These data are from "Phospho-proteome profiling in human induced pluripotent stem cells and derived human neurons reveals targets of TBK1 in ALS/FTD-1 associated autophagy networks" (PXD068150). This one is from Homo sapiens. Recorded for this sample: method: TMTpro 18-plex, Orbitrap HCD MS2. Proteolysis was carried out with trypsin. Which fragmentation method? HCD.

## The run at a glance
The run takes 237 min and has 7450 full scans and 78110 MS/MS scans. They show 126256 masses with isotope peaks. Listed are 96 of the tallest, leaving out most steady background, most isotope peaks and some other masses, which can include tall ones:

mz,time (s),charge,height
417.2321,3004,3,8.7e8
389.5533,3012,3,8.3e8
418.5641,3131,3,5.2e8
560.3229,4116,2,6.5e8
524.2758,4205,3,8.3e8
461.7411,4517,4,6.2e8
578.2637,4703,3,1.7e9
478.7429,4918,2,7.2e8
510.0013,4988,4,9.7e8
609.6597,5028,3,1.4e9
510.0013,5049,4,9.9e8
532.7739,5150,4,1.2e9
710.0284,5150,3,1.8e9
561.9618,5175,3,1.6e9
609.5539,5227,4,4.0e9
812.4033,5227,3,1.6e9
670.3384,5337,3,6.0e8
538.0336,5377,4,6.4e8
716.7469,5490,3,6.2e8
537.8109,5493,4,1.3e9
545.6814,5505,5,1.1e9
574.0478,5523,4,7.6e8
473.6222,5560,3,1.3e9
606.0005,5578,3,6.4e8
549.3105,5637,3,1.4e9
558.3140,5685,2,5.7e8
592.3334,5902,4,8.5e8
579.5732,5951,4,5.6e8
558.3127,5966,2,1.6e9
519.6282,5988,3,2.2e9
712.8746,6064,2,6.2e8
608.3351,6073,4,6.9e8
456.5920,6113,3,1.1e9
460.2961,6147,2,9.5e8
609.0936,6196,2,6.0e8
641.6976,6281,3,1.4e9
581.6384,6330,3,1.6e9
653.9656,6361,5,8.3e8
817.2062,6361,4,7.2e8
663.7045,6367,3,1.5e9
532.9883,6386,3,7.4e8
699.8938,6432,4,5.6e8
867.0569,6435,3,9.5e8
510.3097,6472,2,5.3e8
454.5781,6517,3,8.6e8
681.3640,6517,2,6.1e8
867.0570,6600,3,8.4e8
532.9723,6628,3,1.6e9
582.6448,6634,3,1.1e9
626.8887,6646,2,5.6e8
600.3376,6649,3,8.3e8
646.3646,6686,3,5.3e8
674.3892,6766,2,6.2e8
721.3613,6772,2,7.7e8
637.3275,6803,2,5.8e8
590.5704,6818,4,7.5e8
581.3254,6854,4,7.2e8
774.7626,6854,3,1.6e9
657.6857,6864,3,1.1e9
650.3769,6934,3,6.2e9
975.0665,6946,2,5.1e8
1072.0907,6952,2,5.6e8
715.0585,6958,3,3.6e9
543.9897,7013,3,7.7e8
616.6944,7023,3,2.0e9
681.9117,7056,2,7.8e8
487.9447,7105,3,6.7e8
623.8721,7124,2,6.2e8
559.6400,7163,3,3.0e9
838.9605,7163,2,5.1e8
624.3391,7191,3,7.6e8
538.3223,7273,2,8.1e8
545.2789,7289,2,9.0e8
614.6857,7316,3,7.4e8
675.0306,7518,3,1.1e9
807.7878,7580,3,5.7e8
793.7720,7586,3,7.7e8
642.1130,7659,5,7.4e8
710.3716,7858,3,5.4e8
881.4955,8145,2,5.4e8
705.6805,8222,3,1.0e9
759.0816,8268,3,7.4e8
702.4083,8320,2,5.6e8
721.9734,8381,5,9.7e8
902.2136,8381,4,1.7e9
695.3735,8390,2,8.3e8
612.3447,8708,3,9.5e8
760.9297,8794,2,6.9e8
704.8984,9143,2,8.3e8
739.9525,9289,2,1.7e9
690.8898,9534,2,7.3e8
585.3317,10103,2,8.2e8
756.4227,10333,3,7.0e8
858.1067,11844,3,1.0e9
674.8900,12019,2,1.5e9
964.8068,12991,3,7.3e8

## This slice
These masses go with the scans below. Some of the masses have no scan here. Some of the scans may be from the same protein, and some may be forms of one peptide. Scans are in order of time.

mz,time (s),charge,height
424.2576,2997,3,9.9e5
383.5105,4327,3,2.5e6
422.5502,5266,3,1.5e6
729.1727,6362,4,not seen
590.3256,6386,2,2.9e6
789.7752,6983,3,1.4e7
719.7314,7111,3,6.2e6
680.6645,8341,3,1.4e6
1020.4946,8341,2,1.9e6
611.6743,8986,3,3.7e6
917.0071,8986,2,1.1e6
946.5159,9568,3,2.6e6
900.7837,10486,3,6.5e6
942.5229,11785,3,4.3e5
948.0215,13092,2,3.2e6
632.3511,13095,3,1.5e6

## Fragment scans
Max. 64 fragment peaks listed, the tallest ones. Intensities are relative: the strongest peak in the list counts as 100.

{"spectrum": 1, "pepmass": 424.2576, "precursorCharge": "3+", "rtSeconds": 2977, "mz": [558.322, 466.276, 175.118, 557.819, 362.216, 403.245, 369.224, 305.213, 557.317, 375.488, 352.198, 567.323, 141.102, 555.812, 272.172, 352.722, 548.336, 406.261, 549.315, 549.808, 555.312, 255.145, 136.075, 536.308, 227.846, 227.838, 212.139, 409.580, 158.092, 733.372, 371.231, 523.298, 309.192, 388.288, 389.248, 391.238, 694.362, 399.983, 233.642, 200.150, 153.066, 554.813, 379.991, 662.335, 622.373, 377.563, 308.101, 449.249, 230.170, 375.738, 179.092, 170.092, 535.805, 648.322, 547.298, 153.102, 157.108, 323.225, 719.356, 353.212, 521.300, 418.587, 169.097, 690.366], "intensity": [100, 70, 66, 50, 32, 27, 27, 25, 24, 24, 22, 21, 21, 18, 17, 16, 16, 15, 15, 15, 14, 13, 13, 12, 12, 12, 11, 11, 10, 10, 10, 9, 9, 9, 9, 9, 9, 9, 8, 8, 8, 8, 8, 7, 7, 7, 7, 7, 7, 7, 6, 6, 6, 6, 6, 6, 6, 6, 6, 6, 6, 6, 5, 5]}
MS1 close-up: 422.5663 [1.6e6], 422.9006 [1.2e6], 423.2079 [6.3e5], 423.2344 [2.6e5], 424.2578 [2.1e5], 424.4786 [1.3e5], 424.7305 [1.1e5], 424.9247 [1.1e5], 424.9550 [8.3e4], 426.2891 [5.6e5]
Putative peptide: [+304.2071]-KDRTPPPR (80%); alternatively K[+304.2071]DRTPPPR (5%)
Too few site-determining ions to place the modification firmly.
Source protein: Small ribosomal subunit protein eS26 (RPS26, P62854) (or a close relative)
Labelled peaks (first sequence):
466.28	y4
175.12	y1
362.22	y6²⁺
403.25	b4²⁺
369.22	y3
305.21	tag ion
352.20	y3-NH3
567.32	y5
272.17	y2
352.72	b3²⁺
548.34	b2
549.32	y5-H2O
255.15	y2-NH3
158.09	y1-NH3
233.64	y4²⁺
449.25	y4-NH3
157.11	y1-H2O
353.21	y6-H2O²⁺

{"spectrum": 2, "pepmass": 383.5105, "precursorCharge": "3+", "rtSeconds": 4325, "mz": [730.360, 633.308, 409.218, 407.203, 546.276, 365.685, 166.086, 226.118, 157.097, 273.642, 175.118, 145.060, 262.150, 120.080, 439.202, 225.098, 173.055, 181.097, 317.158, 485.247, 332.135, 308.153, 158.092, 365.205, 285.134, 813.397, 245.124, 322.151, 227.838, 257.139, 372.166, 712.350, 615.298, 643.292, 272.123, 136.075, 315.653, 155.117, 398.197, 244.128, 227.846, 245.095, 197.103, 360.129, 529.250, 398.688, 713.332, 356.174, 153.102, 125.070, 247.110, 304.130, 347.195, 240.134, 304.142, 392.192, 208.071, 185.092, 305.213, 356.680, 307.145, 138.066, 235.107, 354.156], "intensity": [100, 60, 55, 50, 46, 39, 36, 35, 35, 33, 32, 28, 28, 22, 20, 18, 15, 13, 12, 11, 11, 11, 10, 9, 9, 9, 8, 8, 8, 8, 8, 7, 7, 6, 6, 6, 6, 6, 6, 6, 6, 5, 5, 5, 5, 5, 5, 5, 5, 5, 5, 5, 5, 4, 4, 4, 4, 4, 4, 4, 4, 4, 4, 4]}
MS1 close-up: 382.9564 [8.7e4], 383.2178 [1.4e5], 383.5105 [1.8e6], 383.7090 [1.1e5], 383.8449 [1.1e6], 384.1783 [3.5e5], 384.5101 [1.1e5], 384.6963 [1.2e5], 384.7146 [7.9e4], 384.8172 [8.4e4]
Putative peptide: no peptide assigned

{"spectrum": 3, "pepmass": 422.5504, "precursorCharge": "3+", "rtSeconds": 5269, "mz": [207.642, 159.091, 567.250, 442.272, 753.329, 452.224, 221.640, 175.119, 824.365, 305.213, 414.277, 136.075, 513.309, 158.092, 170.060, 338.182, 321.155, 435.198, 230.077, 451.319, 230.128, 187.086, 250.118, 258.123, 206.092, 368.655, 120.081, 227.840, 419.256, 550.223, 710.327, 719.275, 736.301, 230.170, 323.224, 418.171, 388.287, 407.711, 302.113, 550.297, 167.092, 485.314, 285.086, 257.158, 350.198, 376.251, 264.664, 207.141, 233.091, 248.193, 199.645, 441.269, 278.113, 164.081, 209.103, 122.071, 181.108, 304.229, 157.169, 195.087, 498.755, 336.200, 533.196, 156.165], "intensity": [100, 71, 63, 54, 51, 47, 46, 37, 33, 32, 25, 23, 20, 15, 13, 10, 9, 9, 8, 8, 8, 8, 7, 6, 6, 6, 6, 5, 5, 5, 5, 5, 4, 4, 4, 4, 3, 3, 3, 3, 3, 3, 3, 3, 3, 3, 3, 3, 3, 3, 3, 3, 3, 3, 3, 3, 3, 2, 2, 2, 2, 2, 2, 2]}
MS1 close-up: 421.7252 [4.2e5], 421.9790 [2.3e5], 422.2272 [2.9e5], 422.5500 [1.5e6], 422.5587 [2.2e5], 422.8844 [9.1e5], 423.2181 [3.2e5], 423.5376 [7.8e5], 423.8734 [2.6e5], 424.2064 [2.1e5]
Putative peptide: [+304.2071]-HAWDNYR (99%)
Source protein: Mannosyl-oligosaccharide 1,2-alpha-mannosidase IB (MAN1A2, O60476)
Labelled peaks:
159.09	W immonium
567.25	y4
442.27	b1
753.33	y5
452.22	y3
221.64	b1²⁺
175.12	y1
824.37	y6
305.21	tag ion
414.28	a1
136.08	Y immonium
513.31	b2
158.09	y1-NH3
338.18	y2
321.16	y2-NH3
435.20	y3-NH3
230.08	DN internal
230.13	AW-CO internal
250.12	NY-CO internal
258.12	AW internal
368.66	y5-NH3²⁺
550.22	y4-NH3
736.30	y5-NH3
407.71	b4²⁺
302.11	WD internal
485.31	a2
257.16	b2²⁺
350.20	b3²⁺
278.11	NY internal

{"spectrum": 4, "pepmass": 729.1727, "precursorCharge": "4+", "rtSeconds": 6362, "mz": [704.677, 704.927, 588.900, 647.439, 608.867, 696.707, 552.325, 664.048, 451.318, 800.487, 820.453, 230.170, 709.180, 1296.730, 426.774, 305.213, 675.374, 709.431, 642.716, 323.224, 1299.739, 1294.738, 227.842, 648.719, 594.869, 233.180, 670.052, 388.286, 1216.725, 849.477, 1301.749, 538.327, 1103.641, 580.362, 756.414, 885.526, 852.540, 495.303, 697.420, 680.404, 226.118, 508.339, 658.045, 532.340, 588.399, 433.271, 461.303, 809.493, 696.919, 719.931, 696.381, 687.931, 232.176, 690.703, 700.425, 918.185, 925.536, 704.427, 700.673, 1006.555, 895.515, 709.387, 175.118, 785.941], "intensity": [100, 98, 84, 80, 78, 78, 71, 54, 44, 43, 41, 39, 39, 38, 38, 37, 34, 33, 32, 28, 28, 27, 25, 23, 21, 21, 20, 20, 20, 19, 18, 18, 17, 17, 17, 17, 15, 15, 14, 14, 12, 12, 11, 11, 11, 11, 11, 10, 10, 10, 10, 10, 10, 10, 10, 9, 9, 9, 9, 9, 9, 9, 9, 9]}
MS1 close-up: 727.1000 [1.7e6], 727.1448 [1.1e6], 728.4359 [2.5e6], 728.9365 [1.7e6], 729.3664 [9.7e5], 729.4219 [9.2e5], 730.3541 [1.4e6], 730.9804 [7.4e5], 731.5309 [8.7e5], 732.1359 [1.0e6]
Putative peptide: [+304.2071]-K[+304.2071]DHNIPQES[+79.9663]PK[+304.2071]PVK[+304.2071] (99%)
Source protein: Isoform 2 of Myosin-10 (MYH10, P35580-2) (or a close relative)
Labelled peaks:
704.68	parent-H3PO4⁴⁺
704.93	parent-H3PO4⁴⁺+i
588.90	y5²⁺
647.44	y3
608.87	b5²⁺
552.33	b4²⁺
451.32	y1
800.49	y9-H3PO4²⁺
820.45	b9-H3PO4²⁺
426.77	b2²⁺
305.21	tag ion
1216.73	b5
849.48	y9²⁺
1103.64	b4
756.41	b11³⁺
852.54	b2
495.30	b3²⁺
226.12	PQ internal
687.93	y7-H3PO4²⁺
785.94	b8²⁺

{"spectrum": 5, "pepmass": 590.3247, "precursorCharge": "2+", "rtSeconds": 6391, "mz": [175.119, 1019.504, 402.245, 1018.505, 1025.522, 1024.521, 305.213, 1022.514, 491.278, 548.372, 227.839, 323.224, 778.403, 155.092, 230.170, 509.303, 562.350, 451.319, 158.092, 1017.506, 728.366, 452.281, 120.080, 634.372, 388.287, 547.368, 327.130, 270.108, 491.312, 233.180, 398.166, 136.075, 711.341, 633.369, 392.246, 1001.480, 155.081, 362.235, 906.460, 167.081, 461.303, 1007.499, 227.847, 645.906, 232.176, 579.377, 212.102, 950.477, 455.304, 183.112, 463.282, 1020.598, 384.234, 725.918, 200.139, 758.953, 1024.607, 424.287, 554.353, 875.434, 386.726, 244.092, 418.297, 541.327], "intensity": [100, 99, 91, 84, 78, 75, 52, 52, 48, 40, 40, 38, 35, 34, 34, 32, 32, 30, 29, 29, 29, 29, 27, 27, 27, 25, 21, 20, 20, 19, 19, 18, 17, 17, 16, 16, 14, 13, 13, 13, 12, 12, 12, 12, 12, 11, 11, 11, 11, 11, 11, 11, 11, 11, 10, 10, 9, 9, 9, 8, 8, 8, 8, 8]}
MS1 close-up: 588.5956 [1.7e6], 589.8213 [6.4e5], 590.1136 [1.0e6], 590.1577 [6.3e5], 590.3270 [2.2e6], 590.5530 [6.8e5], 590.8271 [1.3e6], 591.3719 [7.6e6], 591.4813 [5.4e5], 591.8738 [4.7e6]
Putative peptide: [+304.2071]-FGPGDQVR (99%)
Source protein: Arf-GAP with coiled-coil, ANK repeat and PH domain-containing protein 2 (ACAP2, Q15057)
Labelled peaks:
175.12	y1
402.25	y3
305.21	tag ion
778.40	b5
509.30	b2
158.09	y1-NH3
728.37	y7
452.28	b1
120.08	F immonium
327.13	GPGD internal
270.11	PGD internal
398.17	PGDQ internal
711.34	y7-NH3
906.46	b6
212.10	GPG internal
384.23	y3-H2O
424.29	a1

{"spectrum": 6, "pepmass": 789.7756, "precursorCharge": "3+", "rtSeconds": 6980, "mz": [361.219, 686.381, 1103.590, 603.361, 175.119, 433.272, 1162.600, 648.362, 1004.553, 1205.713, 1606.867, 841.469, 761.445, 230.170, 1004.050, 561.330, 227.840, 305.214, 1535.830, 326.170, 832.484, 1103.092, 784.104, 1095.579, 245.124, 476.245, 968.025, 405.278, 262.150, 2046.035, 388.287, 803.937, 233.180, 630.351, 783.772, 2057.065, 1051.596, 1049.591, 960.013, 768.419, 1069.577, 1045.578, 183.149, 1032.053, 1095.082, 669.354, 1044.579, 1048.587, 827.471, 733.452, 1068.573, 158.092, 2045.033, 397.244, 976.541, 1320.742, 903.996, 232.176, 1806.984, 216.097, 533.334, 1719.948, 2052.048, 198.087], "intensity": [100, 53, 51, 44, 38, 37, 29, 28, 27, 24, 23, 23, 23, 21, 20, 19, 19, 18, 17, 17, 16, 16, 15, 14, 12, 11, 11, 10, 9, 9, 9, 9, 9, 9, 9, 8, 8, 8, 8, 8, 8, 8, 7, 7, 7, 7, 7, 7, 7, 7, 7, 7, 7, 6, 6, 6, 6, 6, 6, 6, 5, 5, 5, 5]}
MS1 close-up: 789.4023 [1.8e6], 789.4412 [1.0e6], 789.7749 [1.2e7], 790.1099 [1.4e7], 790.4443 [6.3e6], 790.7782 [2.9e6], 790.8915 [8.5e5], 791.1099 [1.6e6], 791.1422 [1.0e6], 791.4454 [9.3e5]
Putative peptide: [+304.2071]-QQSIAGSADSK[+304.2071]PIDVSR (99%)
Source protein: Aminoacyl tRNA synthase complex-interacting multifunctional protein 1 (AIMP1, Q12904)
Labelled peaks:
361.22	y3
686.38	y6
603.36	y8²⁺
175.12	y1
433.27	b1
1162.60	b9
648.36	b3
1004.55	b14²⁺+i
1205.71	y8
1606.87	y13
841.47	b11²⁺
761.45	b4
1004.05	b14²⁺
561.33	b2
305.21	tag ion
1535.83	y12
326.17	PID internal
832.48	b5
784.10	parent-NH3³⁺
245.12	y2-NH3
476.25	y4
968.03	y16²⁺
405.28	a1
262.15	y2
803.94	y13²⁺
630.35	b3-H2O
783.77	parent-H2O³⁺
768.42	y12²⁺
669.35	y6-NH3
1044.58	b15-H2O²⁺
733.45	a4
158.09	y1-NH3
976.54	b7
1320.74	y9
904.00	y15²⁺
1806.98	y15
216.10	QS internal
533.33	a2
1719.95	y14
198.09	QS-H2O internal

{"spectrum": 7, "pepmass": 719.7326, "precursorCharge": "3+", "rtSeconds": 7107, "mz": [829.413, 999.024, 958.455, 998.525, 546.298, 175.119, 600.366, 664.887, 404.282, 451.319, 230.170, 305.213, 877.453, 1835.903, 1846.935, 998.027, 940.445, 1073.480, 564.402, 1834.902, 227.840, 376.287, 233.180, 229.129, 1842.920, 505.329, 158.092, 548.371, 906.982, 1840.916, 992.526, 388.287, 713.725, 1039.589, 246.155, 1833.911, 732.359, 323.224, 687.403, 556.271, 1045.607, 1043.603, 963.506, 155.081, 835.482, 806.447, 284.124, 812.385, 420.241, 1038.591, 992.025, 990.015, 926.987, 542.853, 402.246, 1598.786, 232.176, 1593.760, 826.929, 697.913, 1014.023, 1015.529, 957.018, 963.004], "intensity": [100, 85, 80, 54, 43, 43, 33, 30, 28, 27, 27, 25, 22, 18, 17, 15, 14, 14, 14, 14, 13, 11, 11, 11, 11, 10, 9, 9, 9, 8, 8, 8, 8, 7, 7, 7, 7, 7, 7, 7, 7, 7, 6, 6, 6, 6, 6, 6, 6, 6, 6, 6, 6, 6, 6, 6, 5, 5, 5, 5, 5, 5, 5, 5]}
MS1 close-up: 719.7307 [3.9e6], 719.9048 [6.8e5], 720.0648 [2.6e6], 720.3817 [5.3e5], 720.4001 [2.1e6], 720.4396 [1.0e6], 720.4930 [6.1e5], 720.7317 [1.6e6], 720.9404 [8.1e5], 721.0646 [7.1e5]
Putative peptide: [+304.2071]-VTFK[+304.2071]DEPGEGSGVAR (99%)
Source protein: E3 ubiquitin-protein ligase UBR5 (UBR5, O95071)
Labelled peaks:
829.41	y9
958.46	y10
546.30	y6
175.12	y1
600.37	b5²⁺
664.89	b6²⁺
404.28	b1
305.21	tag ion
877.45	y14²⁺
940.45	y10-H2O
1073.48	y11
376.29	a1
229.13	y2-NH3
505.33	b2
158.09	y1-NH3
906.98	b12²⁺
992.53	b14²⁺+i
713.73	parent-H2O³⁺
246.16	y2
732.36	y8
155.08	PG internal
806.45	b9²⁺
284.12	EPG internal
812.39	y9-NH3
992.03	b14²⁺
542.85	b4²⁺
402.25	y4
826.93	y13²⁺

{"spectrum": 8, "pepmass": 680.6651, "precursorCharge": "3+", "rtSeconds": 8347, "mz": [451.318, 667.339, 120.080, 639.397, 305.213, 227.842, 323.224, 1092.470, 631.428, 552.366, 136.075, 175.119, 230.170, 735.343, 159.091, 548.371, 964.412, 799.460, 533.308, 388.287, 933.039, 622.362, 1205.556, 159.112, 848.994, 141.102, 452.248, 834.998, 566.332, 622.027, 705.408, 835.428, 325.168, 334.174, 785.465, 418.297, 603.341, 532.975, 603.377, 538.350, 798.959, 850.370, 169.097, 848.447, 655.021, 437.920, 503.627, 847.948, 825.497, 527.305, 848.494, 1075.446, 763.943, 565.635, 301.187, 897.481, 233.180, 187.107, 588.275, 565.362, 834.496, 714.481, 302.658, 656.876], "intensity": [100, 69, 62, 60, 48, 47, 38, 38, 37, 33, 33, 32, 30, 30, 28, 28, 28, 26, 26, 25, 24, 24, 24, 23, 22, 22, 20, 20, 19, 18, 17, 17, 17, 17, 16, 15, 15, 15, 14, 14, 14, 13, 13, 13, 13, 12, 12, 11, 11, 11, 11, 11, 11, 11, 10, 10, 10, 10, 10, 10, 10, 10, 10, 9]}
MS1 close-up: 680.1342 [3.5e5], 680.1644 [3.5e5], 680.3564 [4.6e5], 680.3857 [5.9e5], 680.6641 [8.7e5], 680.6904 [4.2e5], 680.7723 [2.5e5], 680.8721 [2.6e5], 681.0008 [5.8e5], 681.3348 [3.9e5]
Putative peptide: [+304.2071]-M[+15.9949]TNPAIQNDFSYYR (99%)
Source protein: CYFIP-related Rac1 interactor B (CYRIB, Q9NUQ9)
Labelled peaks:
667.34	b3
120.08	F immonium
305.21	tag ion
1092.47	y8
136.08	Y immonium
175.12	y1
735.34	y5
964.41	y7
1205.56	y9
452.25	b1
835.43	b5
603.34	b3-CH4SO
850.37	y6
1075.45	y8-NH3
588.28	y4

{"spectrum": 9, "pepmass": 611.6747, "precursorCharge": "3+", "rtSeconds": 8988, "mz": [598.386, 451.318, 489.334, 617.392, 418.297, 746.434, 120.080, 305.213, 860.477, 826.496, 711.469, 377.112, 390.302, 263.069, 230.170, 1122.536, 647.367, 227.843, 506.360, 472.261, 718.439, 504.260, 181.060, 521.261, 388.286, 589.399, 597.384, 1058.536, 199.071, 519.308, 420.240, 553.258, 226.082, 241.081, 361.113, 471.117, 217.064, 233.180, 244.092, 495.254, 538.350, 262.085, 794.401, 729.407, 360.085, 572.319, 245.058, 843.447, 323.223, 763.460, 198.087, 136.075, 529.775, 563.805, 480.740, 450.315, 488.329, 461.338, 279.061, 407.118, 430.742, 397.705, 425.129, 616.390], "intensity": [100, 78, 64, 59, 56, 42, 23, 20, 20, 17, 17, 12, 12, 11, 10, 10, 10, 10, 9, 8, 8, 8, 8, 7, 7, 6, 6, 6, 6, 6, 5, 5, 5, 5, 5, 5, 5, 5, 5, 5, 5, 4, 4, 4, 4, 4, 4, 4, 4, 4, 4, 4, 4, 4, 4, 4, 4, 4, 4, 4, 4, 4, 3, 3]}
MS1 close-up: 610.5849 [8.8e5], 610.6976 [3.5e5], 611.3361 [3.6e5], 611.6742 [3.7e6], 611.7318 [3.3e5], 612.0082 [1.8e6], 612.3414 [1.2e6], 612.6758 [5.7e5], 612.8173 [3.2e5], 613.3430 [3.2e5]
Putative peptide: [+304.2071]-LAQENM[+15.9949]DLFK[+304.2071] (99%)
Source protein: Catenin alpha-1 (CTNNA1, P35221)
Labelled peaks:
598.39	y2
451.32	y1
489.33	b2
617.39	b3
418.30	b1
746.43	b4
120.08	F immonium
305.21	tag ion
860.48	b5
826.50	y4
711.47	y3
377.11	NM[+15.9949]D internal
390.30	a1
263.07	M[+15.9949]D internal
1122.54	b7
718.44	a4
589.40	a3
1058.54	b7-CH4SO
226.08	EN-H2O internal
244.09	EN internal
262.09	NM[+15.9949] internal
729.41	b4-NH3
843.45	b5-NH3
461.34	a2

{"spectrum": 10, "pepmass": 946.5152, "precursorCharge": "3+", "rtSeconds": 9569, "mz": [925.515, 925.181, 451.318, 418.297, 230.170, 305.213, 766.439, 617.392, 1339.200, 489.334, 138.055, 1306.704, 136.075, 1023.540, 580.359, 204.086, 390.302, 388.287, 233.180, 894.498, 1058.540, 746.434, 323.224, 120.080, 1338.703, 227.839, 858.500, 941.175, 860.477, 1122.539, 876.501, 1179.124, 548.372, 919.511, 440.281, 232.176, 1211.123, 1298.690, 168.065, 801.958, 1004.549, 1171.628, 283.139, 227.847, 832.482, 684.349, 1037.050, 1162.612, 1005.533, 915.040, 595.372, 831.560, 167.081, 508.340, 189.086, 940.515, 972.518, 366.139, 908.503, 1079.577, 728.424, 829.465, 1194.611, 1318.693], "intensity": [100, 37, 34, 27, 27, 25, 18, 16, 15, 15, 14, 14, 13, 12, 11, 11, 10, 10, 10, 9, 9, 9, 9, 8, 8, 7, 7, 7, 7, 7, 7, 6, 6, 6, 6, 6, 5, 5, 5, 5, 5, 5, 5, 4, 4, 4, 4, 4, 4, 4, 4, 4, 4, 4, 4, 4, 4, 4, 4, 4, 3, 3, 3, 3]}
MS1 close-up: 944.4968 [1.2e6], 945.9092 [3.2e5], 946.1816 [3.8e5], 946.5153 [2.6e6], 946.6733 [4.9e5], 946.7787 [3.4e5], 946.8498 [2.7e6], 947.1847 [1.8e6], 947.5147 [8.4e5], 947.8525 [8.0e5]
Against scan 9, the neutral mass is about 1004.52 Da heavier. Recurring here: scan 9's b1, b2, b3, b4, b5, b7 and y1.
Putative peptide: [+304.2071]-LAQENM[+15.9949]DLFK[+304.2071]EQWEK[+304.2071] (99%)
Source protein: Catenin alpha-1 (CTNNA1, P35221)
Labelled peaks:
925.52	parent-CH4SO³⁺+i
925.18	parent-CH4SO³⁺
451.32	y1
418.30	b1
305.21	tag ion
766.44	y3
617.39	b3
489.33	b2
1023.54	y5
580.36	y2
390.30	a1
894.50	y4
1058.54	b7-CH4SO
746.43	b4
120.08	F immonium
858.50	y8²⁺
860.48	b5
1122.54	b7
801.96	y7²⁺
1171.63	b8-CH4SO
832.48	a5
1005.53	y5-H2O
940.52	parent-H2O³⁺
972.52	b11²⁺
728.42	y6²⁺
1318.69	b9-CH4SO

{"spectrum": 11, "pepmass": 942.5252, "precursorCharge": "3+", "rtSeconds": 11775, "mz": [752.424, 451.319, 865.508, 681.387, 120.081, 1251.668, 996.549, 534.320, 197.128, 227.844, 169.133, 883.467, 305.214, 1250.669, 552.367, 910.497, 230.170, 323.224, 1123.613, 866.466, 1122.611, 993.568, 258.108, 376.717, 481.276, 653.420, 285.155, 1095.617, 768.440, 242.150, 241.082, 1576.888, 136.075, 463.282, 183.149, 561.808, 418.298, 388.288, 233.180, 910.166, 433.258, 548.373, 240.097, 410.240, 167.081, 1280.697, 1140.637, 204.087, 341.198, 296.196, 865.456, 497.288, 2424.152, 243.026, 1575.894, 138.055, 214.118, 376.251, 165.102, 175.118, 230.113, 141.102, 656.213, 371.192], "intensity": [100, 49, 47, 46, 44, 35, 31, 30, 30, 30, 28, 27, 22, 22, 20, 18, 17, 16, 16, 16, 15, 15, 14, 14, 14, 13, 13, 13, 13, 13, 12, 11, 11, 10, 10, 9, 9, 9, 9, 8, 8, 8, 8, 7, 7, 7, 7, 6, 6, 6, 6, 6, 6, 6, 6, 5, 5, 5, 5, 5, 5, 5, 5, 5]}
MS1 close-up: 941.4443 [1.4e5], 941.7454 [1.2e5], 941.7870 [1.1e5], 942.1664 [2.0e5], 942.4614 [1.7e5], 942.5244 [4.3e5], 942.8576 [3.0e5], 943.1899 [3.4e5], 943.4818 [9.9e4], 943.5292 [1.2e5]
Putative peptide: [+304.2071]-ASAFALQEQPVVNAVIDDTTK[+304.2071] (99%)
Source protein: Dihydrolipoyllysine-residue succinyltransferase component of 2-oxoglutarate dehydrogenase complex, mitochondrial (DLST, P36957)
Labelled peaks:
752.42	b5
451.32	y1
865.51	b6
681.39	b4
120.08	F immonium
996.55	y6
534.32	b3
197.13	PV internal
169.13	PV-CO internal
883.47	y5
305.21	tag ion
1250.67	b9
552.37	y2
1123.61	b8+i
1122.61	b8
993.57	b7
258.11	QE internal
481.28	PVVNA internal
653.42	y3
285.16	VNA internal
1095.62	y7
768.44	y4
242.15	LQ internal
463.28	b2
240.10	QE-H2O internal
410.24	PVVN internal
1280.70	y9
296.20	PVV internal
865.46	y5-H2O
1575.89	y12
214.12	VN internal
376.25	b1
230.11	QE-CO internal
371.19	LQE internal

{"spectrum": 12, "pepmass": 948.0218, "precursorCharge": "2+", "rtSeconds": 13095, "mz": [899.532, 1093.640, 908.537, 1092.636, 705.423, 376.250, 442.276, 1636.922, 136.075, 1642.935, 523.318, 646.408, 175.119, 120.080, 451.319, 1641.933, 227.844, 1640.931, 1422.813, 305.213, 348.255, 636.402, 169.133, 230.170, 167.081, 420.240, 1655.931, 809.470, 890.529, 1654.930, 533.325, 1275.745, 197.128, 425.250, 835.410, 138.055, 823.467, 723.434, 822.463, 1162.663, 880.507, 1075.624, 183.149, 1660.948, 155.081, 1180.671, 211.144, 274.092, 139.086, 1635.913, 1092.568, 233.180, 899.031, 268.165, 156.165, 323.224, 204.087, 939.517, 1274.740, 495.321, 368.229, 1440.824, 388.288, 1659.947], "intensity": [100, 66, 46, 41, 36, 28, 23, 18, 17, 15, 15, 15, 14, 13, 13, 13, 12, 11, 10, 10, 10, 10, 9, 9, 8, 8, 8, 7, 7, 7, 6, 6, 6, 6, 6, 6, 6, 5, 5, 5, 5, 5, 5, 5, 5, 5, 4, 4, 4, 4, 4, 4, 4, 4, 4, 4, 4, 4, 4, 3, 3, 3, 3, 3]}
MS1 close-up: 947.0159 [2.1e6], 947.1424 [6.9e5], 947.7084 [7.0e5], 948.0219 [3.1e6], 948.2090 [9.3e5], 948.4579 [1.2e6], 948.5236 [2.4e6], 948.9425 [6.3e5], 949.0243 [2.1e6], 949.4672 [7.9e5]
Putative peptide: [+304.2071]-AFLS[+79.9663]PPTLLEGPLR (99%)
Source protein: Isoform 6 of Melanoma inhibitory activity protein 2 (MIA2, Q96PC5-7) (or a close relative)
Labelled peaks:
899.53	b6-H3PO4
1092.64	y10
705.42	b4-H3PO4
376.25	b1
442.28	y4
523.32	b2
175.12	y1
120.08	F immonium
305.21	tag ion
348.26	a1
636.40	b3
425.25	y4-NH3
183.15	PL-CO internal
155.08	GP internal
211.14	PL internal
899.03	parent-H3PO4²⁺
268.17	GPL internal
1274.74	y12-H3PO4
495.32	a2
368.23	y3-NH3

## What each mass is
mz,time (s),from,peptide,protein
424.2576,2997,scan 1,[+304.2071]-KDRTPPPR (site uncertain),RPS26 (or a close relative)
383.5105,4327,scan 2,no label,-
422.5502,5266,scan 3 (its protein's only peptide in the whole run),[+304.2071]-HAWDNYR,MAN1A2 (rests on one peptide)
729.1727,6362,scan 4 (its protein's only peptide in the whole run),[+304.2071]-K[+304.2071]DHNIPQES[+79.9663]PK[+304.2071]PVK[+304.2071],MYH10 (or a close relative) (rests on one peptide)
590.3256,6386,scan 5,[+304.2071]-FGPGDQVR,ACAP2
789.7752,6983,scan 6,[+304.2071]-QQSIAGSADSK[+304.2071]PIDVSR,AIMP1
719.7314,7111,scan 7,[+304.2071]-VTFK[+304.2071]DEPGEGSGVAR,UBR5
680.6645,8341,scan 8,[+304.2071]-M[+15.9949]TNPAIQNDFSYYR,CYRIB
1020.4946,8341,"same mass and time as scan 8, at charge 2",[+304.2071]-M[+15.9949]TNPAIQNDFSYYR,CYRIB
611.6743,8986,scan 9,[+304.2071]-LAQENM[+15.9949]DLFK[+304.2071],CTNNA1
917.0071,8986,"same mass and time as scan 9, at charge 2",[+304.2071]-LAQENM[+15.9949]DLFK[+304.2071],CTNNA1
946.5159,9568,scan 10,[+304.2071]-LAQENM[+15.9949]DLFK[+304.2071]EQWEK[+304.2071],CTNNA1
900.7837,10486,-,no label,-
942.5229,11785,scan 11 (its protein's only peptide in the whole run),[+304.2071]-ASAFALQEQPVVNAVIDDTTK[+304.2071],DLST (rests on one peptide)
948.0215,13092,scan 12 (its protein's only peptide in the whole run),[+304.2071]-AFLS[+79.9663]PPTLLEGPLR,MIA2 (or a close relative) (rests on one peptide)
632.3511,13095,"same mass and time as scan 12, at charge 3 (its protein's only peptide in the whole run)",[+304.2071]-AFLS[+79.9663]PPTLLEGPLR,MIA2 (or a close relative) (rests on one peptide)

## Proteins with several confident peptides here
- Scans 9 and 10: 2 peptides of Catenin alpha-1 (CTNNA1, P35221). These scans cover residues 479-493 of its 906 residues.